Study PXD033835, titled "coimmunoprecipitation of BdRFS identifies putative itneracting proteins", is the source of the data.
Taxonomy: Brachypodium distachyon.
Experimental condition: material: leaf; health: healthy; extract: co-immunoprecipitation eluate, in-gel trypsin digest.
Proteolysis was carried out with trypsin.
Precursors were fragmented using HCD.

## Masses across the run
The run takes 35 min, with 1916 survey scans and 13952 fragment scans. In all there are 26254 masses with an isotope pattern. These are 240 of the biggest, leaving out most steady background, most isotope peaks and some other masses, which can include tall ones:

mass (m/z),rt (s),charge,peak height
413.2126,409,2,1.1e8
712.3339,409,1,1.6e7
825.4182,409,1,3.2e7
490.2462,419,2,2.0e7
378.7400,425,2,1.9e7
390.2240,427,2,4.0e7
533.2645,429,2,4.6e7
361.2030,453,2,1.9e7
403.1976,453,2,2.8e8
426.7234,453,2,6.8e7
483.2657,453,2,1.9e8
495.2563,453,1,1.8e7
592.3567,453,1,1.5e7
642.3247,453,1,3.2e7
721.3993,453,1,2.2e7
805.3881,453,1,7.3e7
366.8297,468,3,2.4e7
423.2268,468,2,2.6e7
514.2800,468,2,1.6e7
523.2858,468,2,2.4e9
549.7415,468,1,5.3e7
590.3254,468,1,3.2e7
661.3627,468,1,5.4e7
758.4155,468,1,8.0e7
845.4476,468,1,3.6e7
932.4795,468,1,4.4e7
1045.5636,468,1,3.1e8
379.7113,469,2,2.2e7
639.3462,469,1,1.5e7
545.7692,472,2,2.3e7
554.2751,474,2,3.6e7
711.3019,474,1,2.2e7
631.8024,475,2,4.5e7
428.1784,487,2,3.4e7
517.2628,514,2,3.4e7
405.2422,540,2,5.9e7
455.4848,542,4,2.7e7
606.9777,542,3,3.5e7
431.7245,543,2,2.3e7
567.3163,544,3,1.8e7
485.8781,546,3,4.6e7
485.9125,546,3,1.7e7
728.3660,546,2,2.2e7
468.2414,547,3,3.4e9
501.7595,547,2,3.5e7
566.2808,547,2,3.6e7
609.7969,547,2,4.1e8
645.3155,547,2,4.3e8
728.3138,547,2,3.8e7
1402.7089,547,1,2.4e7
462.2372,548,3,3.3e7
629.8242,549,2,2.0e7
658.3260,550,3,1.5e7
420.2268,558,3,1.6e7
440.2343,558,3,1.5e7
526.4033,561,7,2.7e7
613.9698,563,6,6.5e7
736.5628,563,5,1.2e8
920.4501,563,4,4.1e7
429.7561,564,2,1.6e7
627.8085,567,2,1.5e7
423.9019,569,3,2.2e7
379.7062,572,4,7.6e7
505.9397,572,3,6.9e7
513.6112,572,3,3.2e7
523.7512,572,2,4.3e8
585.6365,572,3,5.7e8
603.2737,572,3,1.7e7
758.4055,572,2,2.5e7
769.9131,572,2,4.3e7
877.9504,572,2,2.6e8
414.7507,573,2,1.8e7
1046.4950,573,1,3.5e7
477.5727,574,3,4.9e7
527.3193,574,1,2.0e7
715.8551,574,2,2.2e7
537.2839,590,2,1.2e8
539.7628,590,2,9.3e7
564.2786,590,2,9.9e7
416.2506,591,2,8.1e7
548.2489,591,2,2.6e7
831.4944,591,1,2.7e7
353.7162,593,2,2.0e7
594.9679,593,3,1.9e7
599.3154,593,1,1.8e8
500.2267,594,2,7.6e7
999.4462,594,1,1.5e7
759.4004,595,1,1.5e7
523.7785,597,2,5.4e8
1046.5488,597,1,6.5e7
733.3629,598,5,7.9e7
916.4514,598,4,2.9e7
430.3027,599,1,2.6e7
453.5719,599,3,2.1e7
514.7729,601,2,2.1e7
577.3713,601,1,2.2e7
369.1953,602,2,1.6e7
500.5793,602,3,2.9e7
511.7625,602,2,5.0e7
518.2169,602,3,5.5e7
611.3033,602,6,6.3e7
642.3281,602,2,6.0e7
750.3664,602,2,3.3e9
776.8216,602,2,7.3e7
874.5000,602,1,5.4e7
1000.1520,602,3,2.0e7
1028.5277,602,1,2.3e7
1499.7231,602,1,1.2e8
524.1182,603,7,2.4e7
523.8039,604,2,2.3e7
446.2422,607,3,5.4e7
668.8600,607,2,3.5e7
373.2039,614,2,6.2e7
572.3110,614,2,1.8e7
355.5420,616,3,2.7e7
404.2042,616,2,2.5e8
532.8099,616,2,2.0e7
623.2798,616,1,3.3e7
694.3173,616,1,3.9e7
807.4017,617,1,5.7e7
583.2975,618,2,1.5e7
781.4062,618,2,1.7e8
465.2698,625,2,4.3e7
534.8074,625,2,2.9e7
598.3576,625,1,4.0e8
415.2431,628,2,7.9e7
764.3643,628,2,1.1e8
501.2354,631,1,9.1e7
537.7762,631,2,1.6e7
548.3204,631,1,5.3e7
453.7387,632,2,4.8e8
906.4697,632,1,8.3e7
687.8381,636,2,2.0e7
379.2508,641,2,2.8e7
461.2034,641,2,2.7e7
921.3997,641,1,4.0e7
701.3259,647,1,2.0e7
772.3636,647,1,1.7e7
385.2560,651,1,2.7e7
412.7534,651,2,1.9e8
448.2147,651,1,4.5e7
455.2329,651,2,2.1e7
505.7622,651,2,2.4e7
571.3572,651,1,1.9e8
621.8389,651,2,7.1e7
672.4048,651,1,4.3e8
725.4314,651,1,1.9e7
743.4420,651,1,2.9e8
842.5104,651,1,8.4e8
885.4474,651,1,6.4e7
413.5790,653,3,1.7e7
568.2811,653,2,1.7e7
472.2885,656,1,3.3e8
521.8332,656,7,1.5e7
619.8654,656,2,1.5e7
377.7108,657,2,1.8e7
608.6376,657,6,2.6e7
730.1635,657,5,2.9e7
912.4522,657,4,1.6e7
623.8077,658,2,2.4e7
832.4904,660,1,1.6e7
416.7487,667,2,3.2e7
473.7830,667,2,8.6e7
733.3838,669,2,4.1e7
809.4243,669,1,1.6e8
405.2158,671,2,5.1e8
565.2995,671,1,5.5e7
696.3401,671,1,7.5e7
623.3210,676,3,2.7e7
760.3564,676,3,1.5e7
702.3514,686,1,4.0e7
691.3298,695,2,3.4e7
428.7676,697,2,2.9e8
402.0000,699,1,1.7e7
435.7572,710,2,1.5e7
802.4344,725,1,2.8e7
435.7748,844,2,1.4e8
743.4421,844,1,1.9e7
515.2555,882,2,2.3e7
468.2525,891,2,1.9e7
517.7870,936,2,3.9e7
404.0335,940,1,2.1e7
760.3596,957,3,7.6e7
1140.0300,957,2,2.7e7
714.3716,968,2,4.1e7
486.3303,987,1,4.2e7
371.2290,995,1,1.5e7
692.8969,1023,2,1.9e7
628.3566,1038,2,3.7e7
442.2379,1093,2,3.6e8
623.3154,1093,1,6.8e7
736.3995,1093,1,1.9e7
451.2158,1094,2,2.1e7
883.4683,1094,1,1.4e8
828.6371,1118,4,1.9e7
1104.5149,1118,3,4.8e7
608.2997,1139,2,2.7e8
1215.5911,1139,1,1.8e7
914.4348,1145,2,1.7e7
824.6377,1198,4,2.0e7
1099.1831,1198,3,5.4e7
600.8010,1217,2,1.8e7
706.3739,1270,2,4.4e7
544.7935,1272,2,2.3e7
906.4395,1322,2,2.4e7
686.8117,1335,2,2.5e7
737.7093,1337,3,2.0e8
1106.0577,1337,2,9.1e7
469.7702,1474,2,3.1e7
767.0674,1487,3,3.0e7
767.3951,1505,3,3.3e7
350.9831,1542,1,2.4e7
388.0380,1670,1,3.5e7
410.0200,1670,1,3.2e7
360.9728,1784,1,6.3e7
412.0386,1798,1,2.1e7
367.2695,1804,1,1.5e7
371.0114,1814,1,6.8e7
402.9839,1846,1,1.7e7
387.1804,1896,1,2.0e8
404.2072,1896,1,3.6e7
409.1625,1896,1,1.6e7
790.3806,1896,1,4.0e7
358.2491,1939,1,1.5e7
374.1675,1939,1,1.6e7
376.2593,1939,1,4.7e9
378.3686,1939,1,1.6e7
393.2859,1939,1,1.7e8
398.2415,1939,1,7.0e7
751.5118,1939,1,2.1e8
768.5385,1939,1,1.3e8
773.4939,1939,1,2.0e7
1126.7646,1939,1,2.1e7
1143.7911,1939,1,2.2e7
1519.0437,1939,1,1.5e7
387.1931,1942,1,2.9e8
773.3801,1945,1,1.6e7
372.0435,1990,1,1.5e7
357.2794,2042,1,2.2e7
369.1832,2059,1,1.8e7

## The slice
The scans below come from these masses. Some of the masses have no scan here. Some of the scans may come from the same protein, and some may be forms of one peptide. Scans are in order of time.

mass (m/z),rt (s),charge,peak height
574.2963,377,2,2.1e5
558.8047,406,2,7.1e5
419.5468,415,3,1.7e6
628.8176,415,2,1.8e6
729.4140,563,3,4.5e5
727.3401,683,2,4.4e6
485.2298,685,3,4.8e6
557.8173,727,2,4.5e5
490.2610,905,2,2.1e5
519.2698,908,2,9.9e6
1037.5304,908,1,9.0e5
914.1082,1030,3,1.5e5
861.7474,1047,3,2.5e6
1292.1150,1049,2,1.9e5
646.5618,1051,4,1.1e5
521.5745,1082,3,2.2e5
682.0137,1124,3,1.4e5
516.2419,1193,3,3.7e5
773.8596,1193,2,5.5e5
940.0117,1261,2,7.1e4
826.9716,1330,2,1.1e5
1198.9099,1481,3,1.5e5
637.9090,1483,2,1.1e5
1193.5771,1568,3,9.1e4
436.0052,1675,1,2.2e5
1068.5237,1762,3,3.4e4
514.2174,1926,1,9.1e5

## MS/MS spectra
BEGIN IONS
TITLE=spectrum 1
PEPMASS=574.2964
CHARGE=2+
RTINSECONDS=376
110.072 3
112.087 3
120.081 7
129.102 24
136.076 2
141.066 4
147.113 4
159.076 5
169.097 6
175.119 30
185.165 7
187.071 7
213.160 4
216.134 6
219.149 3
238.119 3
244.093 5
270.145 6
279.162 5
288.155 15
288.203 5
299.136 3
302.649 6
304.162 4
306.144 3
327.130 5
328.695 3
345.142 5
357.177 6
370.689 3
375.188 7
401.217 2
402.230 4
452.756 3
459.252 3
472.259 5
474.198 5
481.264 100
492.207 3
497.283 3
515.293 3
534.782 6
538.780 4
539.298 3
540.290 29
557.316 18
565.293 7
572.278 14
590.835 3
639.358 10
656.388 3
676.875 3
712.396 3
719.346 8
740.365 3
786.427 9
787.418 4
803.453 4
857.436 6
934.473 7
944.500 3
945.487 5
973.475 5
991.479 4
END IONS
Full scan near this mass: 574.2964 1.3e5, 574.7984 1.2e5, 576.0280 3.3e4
Best match: ADGTFVPRER
Confidence in the match: 0.99
Close rivals: none
Explained peaks:
481.264 → y8++
175.119 → y1
540.290 → y4-NH3
557.316 → y4
639.358 → y5-NH3
786.427 → y6-NH3
565.293 → parent-H2O++
120.081 → F immonium
187.071 → b2
472.259 → y8-H2O++
973.475 → b9
327.130 → b4-H2O
474.198 → b5-H2O
244.093 → b3
159.076 → a2
345.142 → b4
945.487 → a9
803.453 → y6
402.230 → y6++
304.162 → y2
538.780 → y9++
492.207 → b5
306.144 → int. GTF
112.087 → R-NH3 immonium
656.388 → y5
328.695 → y5++
944.500 → y8-NH3
539.298 → y4-H2O
452.756 → y7++

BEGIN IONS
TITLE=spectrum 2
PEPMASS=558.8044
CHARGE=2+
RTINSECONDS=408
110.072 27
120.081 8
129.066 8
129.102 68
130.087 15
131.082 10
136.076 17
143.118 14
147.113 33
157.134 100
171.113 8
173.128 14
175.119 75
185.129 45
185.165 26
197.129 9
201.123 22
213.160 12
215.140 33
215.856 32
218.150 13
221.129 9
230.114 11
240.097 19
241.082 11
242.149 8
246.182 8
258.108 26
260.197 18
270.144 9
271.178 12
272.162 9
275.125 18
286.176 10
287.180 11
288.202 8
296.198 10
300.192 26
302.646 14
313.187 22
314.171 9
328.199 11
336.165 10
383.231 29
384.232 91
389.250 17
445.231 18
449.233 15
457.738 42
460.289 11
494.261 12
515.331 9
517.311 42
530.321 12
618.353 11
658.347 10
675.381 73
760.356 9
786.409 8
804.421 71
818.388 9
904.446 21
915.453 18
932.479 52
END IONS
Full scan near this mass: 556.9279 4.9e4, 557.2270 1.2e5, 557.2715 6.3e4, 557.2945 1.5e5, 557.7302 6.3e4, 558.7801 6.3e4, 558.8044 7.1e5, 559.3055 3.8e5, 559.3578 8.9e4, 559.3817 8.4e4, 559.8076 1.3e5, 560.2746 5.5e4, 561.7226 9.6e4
Best match: AIQEGTGATIR
Confidence in the match: 0.99
Close rivals: none
Explained peaks:
157.134 → a2
175.119 → y1
675.381 → y7
804.421 → y8
932.479 → y9
185.129 → b2
517.311 → y5
457.738 → y9-H2O++
215.140 → int. TI
258.108 → int. QE
313.187 → b3
240.097 → int. QE-H2O
915.453 → y9-NH3
389.250 → y3
271.178 → y2-NH3
230.114 → int. TGA
460.289 → y4
618.353 → y6
658.347 → y7-NH3
286.176 → int. ATI
197.129 → int. TI-H2O
129.066 → int. GA
242.149 → int. IQ
288.202 → y2
786.409 → y8-H2O

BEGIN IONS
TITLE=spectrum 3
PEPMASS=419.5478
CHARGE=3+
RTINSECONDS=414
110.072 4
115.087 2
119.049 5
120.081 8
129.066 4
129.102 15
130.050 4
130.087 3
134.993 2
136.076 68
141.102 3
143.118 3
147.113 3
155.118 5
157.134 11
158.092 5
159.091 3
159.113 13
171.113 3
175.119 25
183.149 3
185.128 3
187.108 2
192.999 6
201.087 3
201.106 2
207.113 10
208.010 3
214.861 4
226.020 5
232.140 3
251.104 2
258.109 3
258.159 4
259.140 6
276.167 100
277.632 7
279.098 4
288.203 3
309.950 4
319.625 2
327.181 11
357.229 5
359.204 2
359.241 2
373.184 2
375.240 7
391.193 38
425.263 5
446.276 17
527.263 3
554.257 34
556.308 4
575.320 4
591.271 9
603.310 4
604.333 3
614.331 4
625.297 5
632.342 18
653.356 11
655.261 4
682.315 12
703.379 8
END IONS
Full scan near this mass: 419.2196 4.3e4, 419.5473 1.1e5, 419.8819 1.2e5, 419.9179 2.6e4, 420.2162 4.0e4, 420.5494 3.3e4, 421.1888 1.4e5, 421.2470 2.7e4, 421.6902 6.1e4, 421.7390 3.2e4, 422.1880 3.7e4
Best match: KFVAQ[+0.9840]GAYDTR
Confidence in the match: 0.99
Close rivals: none
Explained peaks:
136.076 → Y immonium
391.193 → y3
554.257 → y4
175.119 → y1
632.342 → b6
446.276 → b4
682.315 → y6
703.379 → b7
120.081 → F immonium
277.632 → y4++
375.240 → b3
158.092 → y1-NH3
625.297 → y5
357.229 → b3-H2O
614.331 → b6-H2O
575.320 → b5
258.159 → b2-H2O
279.098 → int. YD
129.066 → int. GA
201.087 → int. AQ[+0.9840]
171.113 → int. VA
258.109 → int. AQ[+0.9840]G
143.118 → int. VA-CO
373.184 → y3-H2O
251.104 → int. YD-CO

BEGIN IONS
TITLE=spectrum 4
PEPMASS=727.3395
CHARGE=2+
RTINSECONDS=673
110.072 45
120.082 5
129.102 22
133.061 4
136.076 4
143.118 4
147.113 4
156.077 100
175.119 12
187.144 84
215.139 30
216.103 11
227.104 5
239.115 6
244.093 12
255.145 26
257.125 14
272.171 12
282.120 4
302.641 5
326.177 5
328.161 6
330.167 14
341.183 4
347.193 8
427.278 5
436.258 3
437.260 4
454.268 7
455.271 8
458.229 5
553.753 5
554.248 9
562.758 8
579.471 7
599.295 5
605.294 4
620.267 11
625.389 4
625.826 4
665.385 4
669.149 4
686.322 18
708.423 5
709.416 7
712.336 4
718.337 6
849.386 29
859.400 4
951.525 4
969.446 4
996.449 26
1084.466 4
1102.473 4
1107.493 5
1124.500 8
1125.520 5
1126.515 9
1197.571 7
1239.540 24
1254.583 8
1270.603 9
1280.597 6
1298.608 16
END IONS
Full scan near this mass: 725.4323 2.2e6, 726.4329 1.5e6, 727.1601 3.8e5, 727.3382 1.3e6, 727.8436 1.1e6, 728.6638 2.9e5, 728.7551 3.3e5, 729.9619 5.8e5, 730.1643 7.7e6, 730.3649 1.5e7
Best match: TLDQFYSRDATH
Confidence in the match: 0.99
Close rivals: none
Explained peaks:
156.077 → y1
187.144 → a2
110.072 → H immonium
215.139 → b2
849.386 → y7
996.449 → y8
1239.540 → y10
686.322 → y6
1298.608 → b11
257.125 → y2
330.167 → b3
244.093 → int. DQ
620.267 → y10++
1270.603 → a11
1126.515 → b9
554.248 → y9-NH3++
562.758 → y9++
1124.500 → y9
239.115 → y2-H2O
718.337 → parent-H2O++
328.161 → y3
1280.597 → b11-H2O
120.082 → F immonium
599.295 → y5
458.229 → b4
1107.493 → y9-NH3
553.753 → y9-H2O++
136.076 → Y immonium
605.294 → b5

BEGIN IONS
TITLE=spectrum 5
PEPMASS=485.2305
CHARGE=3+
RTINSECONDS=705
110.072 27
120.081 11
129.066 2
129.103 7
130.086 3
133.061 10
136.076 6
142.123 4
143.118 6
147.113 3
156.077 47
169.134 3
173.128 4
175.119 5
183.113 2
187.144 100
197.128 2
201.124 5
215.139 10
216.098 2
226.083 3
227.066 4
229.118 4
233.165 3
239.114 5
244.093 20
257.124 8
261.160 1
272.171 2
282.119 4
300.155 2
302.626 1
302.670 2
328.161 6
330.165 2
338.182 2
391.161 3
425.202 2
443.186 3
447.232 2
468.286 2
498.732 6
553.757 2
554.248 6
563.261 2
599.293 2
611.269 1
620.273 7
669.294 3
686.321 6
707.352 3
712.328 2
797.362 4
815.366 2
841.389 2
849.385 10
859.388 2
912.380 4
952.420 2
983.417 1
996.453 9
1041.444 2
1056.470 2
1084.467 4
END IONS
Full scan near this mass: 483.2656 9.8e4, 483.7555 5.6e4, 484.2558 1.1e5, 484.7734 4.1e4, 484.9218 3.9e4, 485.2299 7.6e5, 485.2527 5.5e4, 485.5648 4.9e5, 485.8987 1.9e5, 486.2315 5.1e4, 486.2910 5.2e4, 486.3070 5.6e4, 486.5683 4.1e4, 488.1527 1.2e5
The same neutral mass as scan 4, at another charge. Recurring here: scan 4's y1, y2, y3, y5, y6, y7, y8 and y10++.
Best match: TLDQFYSRDATH
Confidence in the match: 0.99
Close rivals: none
Explained peaks:
187.144 → a2
156.077 → y1
110.072 → H immonium
244.093 → int. DQ
120.081 → F immonium
215.139 → b2
849.385 → y7
996.453 → y8
257.124 → y2
620.273 → y10++
136.076 → Y immonium
554.248 → y9-NH3++
686.321 → y6
328.161 → y3
498.732 → y8++
201.124 → int. LD-CO
239.114 → y2-H2O
229.118 → int. LD
669.294 → y6-NH3
391.161 → int. DQF
443.186 → y4
553.757 → y9-H2O++
129.066 → y2++
330.165 → b3
197.128 → b2-H2O
599.293 → y5
216.098 → int. DQ-CO
611.269 → y10-H2O++

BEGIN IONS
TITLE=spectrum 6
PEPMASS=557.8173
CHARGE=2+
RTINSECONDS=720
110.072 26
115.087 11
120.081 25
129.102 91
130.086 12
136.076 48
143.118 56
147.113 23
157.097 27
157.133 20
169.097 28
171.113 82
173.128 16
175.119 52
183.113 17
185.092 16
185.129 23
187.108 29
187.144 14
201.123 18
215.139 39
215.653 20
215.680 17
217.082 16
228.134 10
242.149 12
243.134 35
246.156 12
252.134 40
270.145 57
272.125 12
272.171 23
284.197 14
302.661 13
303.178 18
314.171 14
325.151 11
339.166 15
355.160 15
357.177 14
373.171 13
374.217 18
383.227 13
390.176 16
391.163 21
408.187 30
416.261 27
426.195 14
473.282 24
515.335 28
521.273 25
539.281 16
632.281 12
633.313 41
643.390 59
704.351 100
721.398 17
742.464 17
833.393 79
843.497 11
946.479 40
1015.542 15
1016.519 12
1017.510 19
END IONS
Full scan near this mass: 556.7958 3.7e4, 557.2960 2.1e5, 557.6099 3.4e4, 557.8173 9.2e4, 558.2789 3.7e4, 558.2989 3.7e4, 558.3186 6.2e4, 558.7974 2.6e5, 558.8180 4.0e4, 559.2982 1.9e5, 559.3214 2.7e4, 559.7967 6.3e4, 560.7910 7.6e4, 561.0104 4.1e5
Best match: VGDTVQVIAGR
Confidence in the match: 0.98
Close rivals: none
Explained peaks:
129.102 → a2
643.390 → y6
175.119 → y1
515.335 → y5
157.097 → b2
416.261 → y4
303.178 → y3
742.464 → y7
355.160 → b4-H2O
1015.542 → y10
373.171 → b4
272.125 → b3
242.149 → int. IAG
843.497 → y8
Probable second peptide in the scan: VALEAC[+57.0215]VQAR (2+), giving b2 171.113, y2 246.156, b3 284.197, y3 374.217, y4 473.282, y5 633.313, y6 704.351, y7 833.393, y8 946.479, y9 1017.510

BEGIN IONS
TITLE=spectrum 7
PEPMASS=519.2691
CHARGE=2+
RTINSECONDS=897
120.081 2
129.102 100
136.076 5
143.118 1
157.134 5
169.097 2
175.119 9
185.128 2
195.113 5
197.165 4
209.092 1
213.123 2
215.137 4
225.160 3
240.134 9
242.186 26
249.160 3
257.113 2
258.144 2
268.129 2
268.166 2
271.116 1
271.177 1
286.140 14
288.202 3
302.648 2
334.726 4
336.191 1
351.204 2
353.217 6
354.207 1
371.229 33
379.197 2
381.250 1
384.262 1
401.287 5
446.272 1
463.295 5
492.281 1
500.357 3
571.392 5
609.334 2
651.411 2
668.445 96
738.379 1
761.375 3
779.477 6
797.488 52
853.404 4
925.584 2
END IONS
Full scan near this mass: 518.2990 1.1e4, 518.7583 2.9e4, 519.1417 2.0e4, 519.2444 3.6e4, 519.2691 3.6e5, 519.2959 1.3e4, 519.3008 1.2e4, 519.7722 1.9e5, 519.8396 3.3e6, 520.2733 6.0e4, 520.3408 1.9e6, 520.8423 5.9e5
Best match: ALDEYASIR
Confidence in the match: 0.90
Close rivals: none
Explained peaks:
175.119 → y1
136.076 → Y immonium
157.134 → a2
853.404 → y7
288.202 → y2
609.334 → y5
185.128 → b2
738.379 → y6
446.272 → y4
271.177 → y2-NH3
Probable second peptide in the scan: LKEPAVILR (2+), giving b2 242.186, b3 371.229, y3 401.287, y4 500.357, y5 571.392, y6 668.445, y7 797.488, y8 925.584

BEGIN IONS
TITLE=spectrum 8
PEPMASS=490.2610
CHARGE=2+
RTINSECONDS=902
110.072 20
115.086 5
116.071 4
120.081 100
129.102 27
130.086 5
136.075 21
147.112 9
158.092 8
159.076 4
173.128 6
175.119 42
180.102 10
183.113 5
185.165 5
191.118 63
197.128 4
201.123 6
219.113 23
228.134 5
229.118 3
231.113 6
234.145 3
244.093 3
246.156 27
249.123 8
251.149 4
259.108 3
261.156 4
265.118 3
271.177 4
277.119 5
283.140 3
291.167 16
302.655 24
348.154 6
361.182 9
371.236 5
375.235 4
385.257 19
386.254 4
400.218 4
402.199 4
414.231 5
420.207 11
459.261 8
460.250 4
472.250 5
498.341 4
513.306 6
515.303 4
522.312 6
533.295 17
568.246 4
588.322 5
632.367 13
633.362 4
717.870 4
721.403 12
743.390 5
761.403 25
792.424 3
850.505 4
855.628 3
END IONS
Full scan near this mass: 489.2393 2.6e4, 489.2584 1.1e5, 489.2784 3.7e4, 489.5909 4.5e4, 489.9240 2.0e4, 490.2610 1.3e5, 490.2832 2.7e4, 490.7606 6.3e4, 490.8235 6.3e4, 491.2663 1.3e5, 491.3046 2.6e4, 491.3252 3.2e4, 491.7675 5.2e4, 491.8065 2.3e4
Best match: AFEVLEGSK
Confidence in the match: 0.99
Close rivals: none
Explained peaks:
120.081 → F immonium
191.118 → a2
129.102 → y1-H2O
761.403 → y7
219.113 → b2
533.295 → y5
291.167 → y3
632.367 → y6
420.207 → y4
147.112 → y1
249.123 → int. FE-CO
348.154 → b3
201.123 → int. EV-CO
743.390 → y7-H2O
130.086 → y1-NH3
277.119 → int. FE
402.199 → y4-H2O
229.118 → int. EV
259.108 → int. FE-H2O
234.145 → y2

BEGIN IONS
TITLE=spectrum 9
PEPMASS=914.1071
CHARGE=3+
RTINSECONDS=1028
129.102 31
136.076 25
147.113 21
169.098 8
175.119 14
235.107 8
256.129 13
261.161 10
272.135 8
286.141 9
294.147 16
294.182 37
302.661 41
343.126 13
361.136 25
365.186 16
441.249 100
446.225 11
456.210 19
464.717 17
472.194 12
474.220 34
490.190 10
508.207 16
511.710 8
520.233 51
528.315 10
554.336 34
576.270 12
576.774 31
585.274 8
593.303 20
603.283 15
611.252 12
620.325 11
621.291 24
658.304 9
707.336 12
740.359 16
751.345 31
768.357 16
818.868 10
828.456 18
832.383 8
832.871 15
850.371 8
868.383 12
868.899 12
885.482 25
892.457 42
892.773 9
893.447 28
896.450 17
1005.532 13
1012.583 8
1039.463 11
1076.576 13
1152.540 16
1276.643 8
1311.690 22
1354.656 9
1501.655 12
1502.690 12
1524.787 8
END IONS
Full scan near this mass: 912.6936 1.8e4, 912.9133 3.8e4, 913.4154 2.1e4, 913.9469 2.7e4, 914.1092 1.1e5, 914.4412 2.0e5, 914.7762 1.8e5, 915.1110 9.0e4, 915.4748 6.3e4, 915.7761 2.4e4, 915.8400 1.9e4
Best match: RDHSDVSNQLYAN[+0.9840]YAIGKDVQAM[+15.9949]K
Confidence in the match: 0.99
Close rivals: none
Explained peaks:
520.233 → b9++
892.457 → y8
576.774 → b10++
129.102 → y1-H2O
751.345 → b13++
136.076 → Y immonium
147.113 → y1
456.210 → b8++
828.456 → y8-CH4SO
294.147 → y2
1152.540 → b10
365.186 → y3
832.871 → b14++
1005.532 → y9
1076.576 → y10
1501.655 → b13
868.383 → b15++
707.336 → y6
611.252 → b5
620.325 → y11++
1039.463 → b9
528.315 → y5-CH4SO
1354.656 → y12
658.304 → b11++
892.773 → parent-CH4SO+++
1012.583 → y10-CH4SO
511.710 → b9-NH3++
272.135 → b2

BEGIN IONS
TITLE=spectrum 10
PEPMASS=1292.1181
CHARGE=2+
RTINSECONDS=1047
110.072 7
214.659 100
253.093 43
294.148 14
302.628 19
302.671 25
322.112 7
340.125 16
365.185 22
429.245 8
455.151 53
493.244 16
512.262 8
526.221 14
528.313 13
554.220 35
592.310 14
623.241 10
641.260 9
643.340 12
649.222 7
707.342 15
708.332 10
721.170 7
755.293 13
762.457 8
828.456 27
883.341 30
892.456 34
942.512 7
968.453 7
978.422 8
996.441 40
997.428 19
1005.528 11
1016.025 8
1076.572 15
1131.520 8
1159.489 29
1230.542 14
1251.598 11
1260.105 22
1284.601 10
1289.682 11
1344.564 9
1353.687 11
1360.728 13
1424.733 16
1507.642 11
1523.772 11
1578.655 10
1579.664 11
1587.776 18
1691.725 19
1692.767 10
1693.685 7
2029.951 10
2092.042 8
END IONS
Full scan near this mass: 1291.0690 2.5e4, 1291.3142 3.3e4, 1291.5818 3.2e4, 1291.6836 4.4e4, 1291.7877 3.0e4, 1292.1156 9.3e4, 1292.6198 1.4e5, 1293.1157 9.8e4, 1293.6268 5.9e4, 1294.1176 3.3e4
Relative to scan 9, the neutral mass is about 157.08 Da lighter. Recurring here: scan 9's y2, y3, y6, y8, y9 and y10. Shifted by that mass: scan 9's b13 to 1344.564 (b12 here).
Best match: DHSDVSNQLYANYAIGKDVQAM[+15.9949]K
Confidence in the match: 0.99
Close rivals: none
Explained peaks:
455.151 → b4
253.093 → b2
996.441 → b9
554.220 → b5
892.456 → y8
883.341 → b8
1159.489 → b10
828.456 → y8-CH4SO
365.185 → y3
1260.105 → parent-CH4SO++
1587.776 → y14
493.244 → y4
340.125 → b3
1424.733 → y13
707.342 → y6
1076.572 → y10
294.148 → y2
1230.542 → b11
592.310 → y5
1360.728 → y13-CH4SO
528.313 → y5-CH4SO
755.293 → b7
643.340 → y6-CH4SO
1289.682 → y12-CH4SO
1507.642 → b13
1579.664 → b14 13C
1005.528 → y9
1353.687 → y12
623.241 → b6-H2O
1578.655 → b14
641.260 → b6
1344.564 → b12
429.245 → y4-CH4SO
978.422 → b9-H2O
110.072 → H immonium
322.112 → b3-H2O

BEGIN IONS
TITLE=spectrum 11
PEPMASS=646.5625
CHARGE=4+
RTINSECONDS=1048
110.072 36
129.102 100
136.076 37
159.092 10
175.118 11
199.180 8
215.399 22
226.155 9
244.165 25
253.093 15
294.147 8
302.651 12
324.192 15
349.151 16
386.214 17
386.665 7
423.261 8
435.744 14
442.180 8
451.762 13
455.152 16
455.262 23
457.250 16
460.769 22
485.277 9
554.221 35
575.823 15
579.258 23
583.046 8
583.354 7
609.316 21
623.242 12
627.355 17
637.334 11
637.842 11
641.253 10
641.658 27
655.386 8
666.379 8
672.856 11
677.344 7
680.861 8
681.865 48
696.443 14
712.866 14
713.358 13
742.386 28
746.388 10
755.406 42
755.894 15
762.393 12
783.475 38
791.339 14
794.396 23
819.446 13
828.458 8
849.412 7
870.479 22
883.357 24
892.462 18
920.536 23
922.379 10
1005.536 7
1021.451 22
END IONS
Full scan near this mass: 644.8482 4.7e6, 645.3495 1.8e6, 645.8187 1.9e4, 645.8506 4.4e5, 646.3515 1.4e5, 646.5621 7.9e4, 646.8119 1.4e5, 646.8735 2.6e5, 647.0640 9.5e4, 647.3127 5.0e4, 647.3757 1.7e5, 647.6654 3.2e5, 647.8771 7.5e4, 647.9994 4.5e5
Same neutral mass as scan 10, in a different charge state and at about the same time. Shared peaks include scan 10's b2, b4, b5, b6, b8, y2, y8 and y9.
Best match: DHSDVSNQLYANYAIGKDVQAM[+15.9949]K
Confidence in the match: 0.99
Close rivals: none
Explained peaks:
129.102 → y1-H2O
136.076 → Y immonium
110.072 → H immonium
554.221 → b5
883.357 → b8
794.396 → y14++
892.462 → y8
349.151 → int. YAN
455.152 → b4
253.093 → b2
712.866 → y13++
623.242 → b6-H2O
762.393 → y14-CH4SO++
641.253 → b6
828.458 → y8-CH4SO
442.180 → b8++
294.147 → y2
680.861 → y13-CH4SO++
677.344 → y12++
1005.536 → y9

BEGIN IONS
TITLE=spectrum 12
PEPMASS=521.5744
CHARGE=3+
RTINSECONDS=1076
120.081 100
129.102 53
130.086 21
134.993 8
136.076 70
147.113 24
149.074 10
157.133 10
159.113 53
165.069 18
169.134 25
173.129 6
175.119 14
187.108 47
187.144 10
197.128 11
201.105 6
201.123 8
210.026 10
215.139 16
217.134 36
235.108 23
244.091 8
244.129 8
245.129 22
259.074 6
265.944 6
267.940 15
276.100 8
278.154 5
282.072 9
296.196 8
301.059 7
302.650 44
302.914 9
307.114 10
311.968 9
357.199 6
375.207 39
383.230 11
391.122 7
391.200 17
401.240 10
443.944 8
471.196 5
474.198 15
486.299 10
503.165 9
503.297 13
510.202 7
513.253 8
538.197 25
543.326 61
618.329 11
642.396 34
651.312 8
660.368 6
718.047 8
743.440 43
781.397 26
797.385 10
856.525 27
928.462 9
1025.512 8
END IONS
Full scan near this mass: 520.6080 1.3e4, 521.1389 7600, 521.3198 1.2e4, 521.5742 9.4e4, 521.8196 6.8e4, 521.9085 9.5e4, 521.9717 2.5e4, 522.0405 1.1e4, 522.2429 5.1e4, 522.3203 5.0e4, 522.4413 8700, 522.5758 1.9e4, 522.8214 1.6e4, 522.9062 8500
Best match: M[+15.9949]QDFPFYDKPMK
Confidence in the match: 0.99
Close rivals: none
Explained peaks:
120.081 → F immonium
136.076 → Y immonium
129.102 → y1-H2O
375.207 → y3
781.397 → y6
538.197 → b4
147.113 → y1
130.086 → y1-NH3
391.200 → y6++
474.198 → b4-CH4SO
503.297 → y4
618.329 → y5
928.462 → y7
651.312 → int. PFYDK
276.100 → b2
1025.512 → y8
510.202 → a4
259.074 → b2-NH3
357.199 → y3-H2O
278.154 → y2

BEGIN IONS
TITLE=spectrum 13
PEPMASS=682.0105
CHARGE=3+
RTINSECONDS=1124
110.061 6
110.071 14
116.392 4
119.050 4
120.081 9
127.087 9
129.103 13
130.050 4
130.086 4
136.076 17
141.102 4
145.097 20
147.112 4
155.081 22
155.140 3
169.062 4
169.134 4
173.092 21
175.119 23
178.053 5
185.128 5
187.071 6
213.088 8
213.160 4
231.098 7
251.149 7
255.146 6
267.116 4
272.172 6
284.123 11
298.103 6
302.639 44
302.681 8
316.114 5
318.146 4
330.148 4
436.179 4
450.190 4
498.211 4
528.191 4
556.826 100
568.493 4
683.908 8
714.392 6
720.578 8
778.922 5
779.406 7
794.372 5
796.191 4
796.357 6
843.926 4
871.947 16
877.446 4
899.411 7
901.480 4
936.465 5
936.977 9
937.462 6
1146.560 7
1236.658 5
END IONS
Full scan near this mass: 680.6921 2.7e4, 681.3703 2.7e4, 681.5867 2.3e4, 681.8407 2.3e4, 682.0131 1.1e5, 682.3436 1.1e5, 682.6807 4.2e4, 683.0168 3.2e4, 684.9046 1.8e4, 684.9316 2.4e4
Best match: ATEGEETVDPRLETIVER
Confidence in the match: 0.90
Close rivals: none
Explained peaks:
556.826 → y9++
175.119 → y1
155.081 → b2-H2O
173.092 → b2
145.097 → a2
871.947 → y15++
284.123 → b3-H2O
213.088 → int. DP
231.098 → int. TE
714.392 → y12++
187.071 → int. EG
298.103 → int. EGE-H2O
778.922 → y13++
936.465 → y16++
316.114 → int. EGE
213.160 → int. IV
169.062 → int. EG-H2O

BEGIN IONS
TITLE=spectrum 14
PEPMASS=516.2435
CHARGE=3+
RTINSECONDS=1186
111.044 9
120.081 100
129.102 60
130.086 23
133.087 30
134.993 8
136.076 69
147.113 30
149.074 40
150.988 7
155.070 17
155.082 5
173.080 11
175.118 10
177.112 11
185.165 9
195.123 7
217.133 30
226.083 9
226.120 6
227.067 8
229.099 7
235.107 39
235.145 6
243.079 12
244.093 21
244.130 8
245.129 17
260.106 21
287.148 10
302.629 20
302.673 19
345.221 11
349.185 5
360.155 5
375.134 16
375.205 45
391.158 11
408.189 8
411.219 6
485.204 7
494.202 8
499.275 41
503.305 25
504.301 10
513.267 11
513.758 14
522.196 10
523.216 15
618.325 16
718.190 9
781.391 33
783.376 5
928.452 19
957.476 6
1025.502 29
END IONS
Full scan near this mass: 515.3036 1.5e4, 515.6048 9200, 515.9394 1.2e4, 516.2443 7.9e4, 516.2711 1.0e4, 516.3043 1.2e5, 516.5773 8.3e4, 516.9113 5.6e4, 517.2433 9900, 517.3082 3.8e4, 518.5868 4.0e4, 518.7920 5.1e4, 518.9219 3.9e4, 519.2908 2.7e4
Relative to scan 12, this peptide measures about 15.99 Da lighter. Shared peaks include scan 12's y1, y3, y4, y5, y6, y7 and y8. Shifted by that mass: that scan's b2 to 260.106, b4 to 522.196.
Best match: MQDFPFYDKPMK
Confidence in the match: 0.99
Close rivals: none
Explained peaks:
120.081 → F immonium
136.076 → Y immonium
129.102 → y1-H2O
375.205 → y3
781.391 → y6
217.133 → int. FP-CO
147.113 → y1
1025.502 → y8
503.305 → y4
130.086 → y1-NH3
260.106 → b2
244.093 → int. QD
928.452 → y7
245.129 → int. FP
375.134 → b3
618.325 → y5
523.216 → int. PFYD
243.079 → b2-NH3
513.267 → y8++
391.158 → int. QDF
522.196 → b4
244.130 → int. DK
408.189 → int. PFY
229.099 → int. PM
360.155 → int. DFP

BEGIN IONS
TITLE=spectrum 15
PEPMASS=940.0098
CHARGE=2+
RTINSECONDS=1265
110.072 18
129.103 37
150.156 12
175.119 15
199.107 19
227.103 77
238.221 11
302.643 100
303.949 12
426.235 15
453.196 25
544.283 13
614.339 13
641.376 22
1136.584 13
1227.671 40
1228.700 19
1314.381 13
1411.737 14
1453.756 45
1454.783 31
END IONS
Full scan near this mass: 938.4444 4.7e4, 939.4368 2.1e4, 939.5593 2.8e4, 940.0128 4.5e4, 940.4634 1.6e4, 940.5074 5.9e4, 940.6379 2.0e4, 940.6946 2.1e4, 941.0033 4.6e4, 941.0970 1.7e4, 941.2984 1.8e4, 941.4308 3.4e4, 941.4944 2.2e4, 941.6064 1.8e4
Best match: KAPEPEPTFQILANPAR
Confidence in the match: 0.90
Close rivals: none
Explained peaks:
1453.756 → y13
1227.671 → y11
453.196 → int. PEPE
641.376 → y6
175.119 → y1
426.235 → b4
614.339 → y11++

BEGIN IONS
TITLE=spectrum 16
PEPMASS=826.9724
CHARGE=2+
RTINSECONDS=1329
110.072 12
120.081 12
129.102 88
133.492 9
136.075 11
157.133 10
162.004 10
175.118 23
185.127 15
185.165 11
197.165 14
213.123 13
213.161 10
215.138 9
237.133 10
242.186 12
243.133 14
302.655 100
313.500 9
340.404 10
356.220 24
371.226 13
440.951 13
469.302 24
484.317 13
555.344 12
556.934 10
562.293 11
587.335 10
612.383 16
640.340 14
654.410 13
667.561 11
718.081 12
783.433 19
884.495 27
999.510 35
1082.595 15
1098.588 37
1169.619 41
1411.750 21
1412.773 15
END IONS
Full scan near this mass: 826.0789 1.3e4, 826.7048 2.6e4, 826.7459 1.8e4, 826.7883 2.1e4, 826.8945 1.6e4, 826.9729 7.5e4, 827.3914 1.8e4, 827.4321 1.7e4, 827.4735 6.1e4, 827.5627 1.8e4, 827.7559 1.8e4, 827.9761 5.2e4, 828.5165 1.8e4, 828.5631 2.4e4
Best match: KLELAVDTGNPLLNR
Confidence in the match: 0.99
Close rivals: none
Explained peaks:
1169.619 → y11
1098.588 → y10
999.510 → y9
884.495 → y8
175.118 → y1
1411.750 → y13
783.433 → y7
612.383 → y5
654.410 → b6
484.317 → b4
371.226 → b3
555.344 → b5
242.186 → b2

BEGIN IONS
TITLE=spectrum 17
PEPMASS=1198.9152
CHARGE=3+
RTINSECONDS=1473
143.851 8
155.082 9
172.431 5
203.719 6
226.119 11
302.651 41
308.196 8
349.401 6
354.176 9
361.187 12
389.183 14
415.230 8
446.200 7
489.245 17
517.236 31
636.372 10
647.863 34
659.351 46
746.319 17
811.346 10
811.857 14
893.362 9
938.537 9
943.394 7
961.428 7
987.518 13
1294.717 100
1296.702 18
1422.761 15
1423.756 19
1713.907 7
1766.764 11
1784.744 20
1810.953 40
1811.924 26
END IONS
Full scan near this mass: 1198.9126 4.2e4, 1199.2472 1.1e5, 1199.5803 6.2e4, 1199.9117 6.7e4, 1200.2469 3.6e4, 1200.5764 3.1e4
Best match: EQHHDVSQGTLGM[+15.9949]NAYPGAYGAPPLSQLPFGGGPK
Confidence in the match: 0.90
Close rivals: none
Explained peaks:
1294.717 → y13
659.351 → y7
1810.953 → y19
647.863 → y13++
1784.744 → b16
1423.756 → y15 13C
746.319 → b6
1422.761 → y15
389.183 → int. AYPG
987.518 → y10
1766.764 → b16-H2O
226.119 → int. PGA
636.372 → int. PPLSQL
811.346 → b15++
155.082 → int. PG
415.230 → y5
308.196 → int. PPL
1713.907 → y18
961.428 → b8
446.200 → int. NAYP
943.394 → b8-H2O

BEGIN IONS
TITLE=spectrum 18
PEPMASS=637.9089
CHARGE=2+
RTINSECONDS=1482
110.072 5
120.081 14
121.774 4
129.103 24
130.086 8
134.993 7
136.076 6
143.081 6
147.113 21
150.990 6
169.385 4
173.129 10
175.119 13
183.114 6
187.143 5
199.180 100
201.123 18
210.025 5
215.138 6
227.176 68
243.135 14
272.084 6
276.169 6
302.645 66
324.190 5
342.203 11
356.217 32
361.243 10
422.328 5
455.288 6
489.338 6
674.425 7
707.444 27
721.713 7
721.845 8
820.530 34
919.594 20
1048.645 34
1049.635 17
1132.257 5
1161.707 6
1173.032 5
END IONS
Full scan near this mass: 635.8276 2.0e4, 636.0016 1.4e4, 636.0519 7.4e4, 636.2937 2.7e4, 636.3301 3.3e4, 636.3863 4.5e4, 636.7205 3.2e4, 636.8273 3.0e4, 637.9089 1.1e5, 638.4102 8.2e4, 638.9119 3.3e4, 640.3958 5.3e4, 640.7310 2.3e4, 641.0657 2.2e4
Best match: ILEVLAFKTLK
Confidence in the match: 0.99
Close rivals: none
Explained peaks:
199.180 → a2
227.176 → b2
820.530 → y7
1048.645 → y9
356.217 → b3
707.444 → y6
129.103 → y1-H2O
147.113 → y1
919.594 → y8
243.135 → int. LE
120.081 → F immonium
342.203 → int. LEV
361.243 → y3
130.086 → y1-NH3
215.138 → int. TL
276.169 → int. FK
455.288 → b4
489.338 → y4
187.143 → int. TL-CO
324.190 → int. LEV-H2O

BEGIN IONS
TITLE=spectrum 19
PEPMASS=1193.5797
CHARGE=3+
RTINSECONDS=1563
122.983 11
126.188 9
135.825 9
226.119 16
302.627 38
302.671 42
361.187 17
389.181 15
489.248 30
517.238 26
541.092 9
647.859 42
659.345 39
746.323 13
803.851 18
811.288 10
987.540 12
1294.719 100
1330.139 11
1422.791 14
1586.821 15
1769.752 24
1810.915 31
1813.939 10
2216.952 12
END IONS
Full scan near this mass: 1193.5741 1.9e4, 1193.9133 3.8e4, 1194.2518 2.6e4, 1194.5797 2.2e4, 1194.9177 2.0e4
Compared with scan 17, this peptide measures about 16.01 Da lighter. Recurring here: scan 17's b6, y7, y10, y13, y13++, y15 and y19.
Best match: EQHHDVSQGTLGMNAYPGAYGAPPLSQLPFGGGPK
Confidence in the match: 0.60
Close rivals: none
Explained peaks:
1294.719 → y13
647.859 → y13++
659.345 → y7
1810.915 → y19
517.238 → int. PGAYGA
226.119 → int. PGA
389.181 → int. AYPG
1422.791 → y15
746.323 → b6
987.540 → y10

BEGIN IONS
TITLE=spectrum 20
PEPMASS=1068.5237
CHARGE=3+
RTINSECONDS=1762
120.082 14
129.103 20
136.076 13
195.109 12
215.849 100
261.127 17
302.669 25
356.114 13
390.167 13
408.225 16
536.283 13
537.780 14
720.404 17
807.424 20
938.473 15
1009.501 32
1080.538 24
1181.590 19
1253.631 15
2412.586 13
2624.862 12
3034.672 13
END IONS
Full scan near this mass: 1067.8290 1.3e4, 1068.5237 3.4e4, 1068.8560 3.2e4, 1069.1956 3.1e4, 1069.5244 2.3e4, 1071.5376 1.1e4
Best match: M[+15.9949]IEAKPGIAFVEYGDEGQATAAMSALQNFK
Confidence in the match: 0.90
Close rivals: none
Explained peaks:
1009.501 → y9
1080.538 → y10
129.103 → y1-H2O
807.424 → y7
1181.590 → y11
261.127 → b2
720.404 → y6
408.225 → y3
938.473 → y8
537.780 → b10++
120.082 → F immonium
536.283 → y4
390.167 → b3
136.076 → Y immonium

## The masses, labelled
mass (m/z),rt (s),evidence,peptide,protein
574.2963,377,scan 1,ADGTFVPRER,RRM domain-containing protein (I1HLM8)
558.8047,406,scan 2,AIQEGTGATIR,K Homology domain-containing protein (A0A0Q3IC61)
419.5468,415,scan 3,KFVAQ[+0.9840]GAYDTR,Vacuolar proton pump subunit B (I1GXV6)
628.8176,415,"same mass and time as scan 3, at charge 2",KFVAQ[+0.9840]GAYDTR,Vacuolar proton pump subunit B (I1GXV6)
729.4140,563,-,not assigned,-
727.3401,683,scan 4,TLDQFYSRDATH,Vacuolar proton pump subunit B (I1GXV6)
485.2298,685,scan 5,TLDQFYSRDATH,Vacuolar proton pump subunit B (I1GXV6)
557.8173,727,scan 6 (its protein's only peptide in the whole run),VGDTVQVIAGR,KOW domain-containing protein (I1GWA4) (rests on one peptide)
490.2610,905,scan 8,AFEVLEGSK,Glabrous enhancer-binding protein-like DBD domain-containing protein (I1IQM5)
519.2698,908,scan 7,ALDEYASIR,a variant or close relative of 26S proteasome non-ATPase regulatory subunit 1 homolog (I1J1K3)
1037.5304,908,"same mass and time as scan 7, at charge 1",ALDEYASIR,a variant or close relative of 26S proteasome non-ATPase regulatory subunit 1 homolog (I1J1K3)
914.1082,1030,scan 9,RDHSDVSNQLYAN[+0.9840]YAIGKDVQAM[+15.9949]K,Vacuolar proton pump subunit B (I1GXV6)
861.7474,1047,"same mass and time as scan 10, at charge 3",DHSDVSNQLYANYAIGKDVQAM[+15.9949]K,Vacuolar proton pump subunit B (I1GXV6)
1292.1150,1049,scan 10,DHSDVSNQLYANYAIGKDVQAM[+15.9949]K,Vacuolar proton pump subunit B (I1GXV6)
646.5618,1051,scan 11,DHSDVSNQLYANYAIGKDVQAM[+15.9949]K,Vacuolar proton pump subunit B (I1GXV6)
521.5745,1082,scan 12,M[+15.9949]QDFPFYDKPMK,RRM domain-containing protein (I1HLM8)
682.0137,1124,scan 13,ATEGEETVDPRLETIVER,26S proteasome non-ATPase regulatory subunit 1 homolog (I1J1K3)
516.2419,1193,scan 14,MQDFPFYDKPMK,RRM domain-containing protein (I1HLM8)
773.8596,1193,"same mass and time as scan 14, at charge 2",MQDFPFYDKPMK,RRM domain-containing protein (I1HLM8)
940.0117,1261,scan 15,KAPEPEPTFQILANPAR,26S proteasome non-ATPase regulatory subunit 1 homolog (I1J1K3)
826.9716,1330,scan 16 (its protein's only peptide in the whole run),KLELAVDTGNPLLNR,Uncharacterized protein (I1HMT9) (rests on one peptide)
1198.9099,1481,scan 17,EQHHDVSQGTLGM[+15.9949]NAYPGAYGAPPLSQLPFGGGPK,RRM domain-containing protein (I1HLM8)
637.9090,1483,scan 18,ILEVLAFKTLK,RRM domain-containing protein (I1HLM8)
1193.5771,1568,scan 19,EQHHDVSQGTLGMNAYPGAYGAPPLSQLPFGGGPK (uncertain),"RRM domain-containing protein (I1HLM8), if the peptide is right"
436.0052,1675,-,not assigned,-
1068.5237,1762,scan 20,M[+15.9949]IEAKPGIAFVEYGDEGQATAAMSALQNFK,RRM domain-containing protein (I1HLM8)
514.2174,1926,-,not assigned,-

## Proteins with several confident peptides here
- Scans 1, 12, 14, 17, 18 and 20: 5 peptides of RRM domain-containing protein (LOC100841222, I1HLM8). These scans cover residues 51-61, 83-94, 108-117, 132-166 and 208-237 of its 251 residues. Scan 19 may belong here too.
- Scans 3, 4, 5, 9, 10 and 11: 4 peptides of Vacuolar proton pump subunit B (LOC100835507, I1GXV6). These scans cover residues 391-414, 439-449 and 477-488 of its 488 residues.
- Scans 7, 13 and 15: 3 peptides of 26S proteasome non-ATPase regulatory subunit 1 homolog (LOC100828654, I1J1K3) or of its close relatives.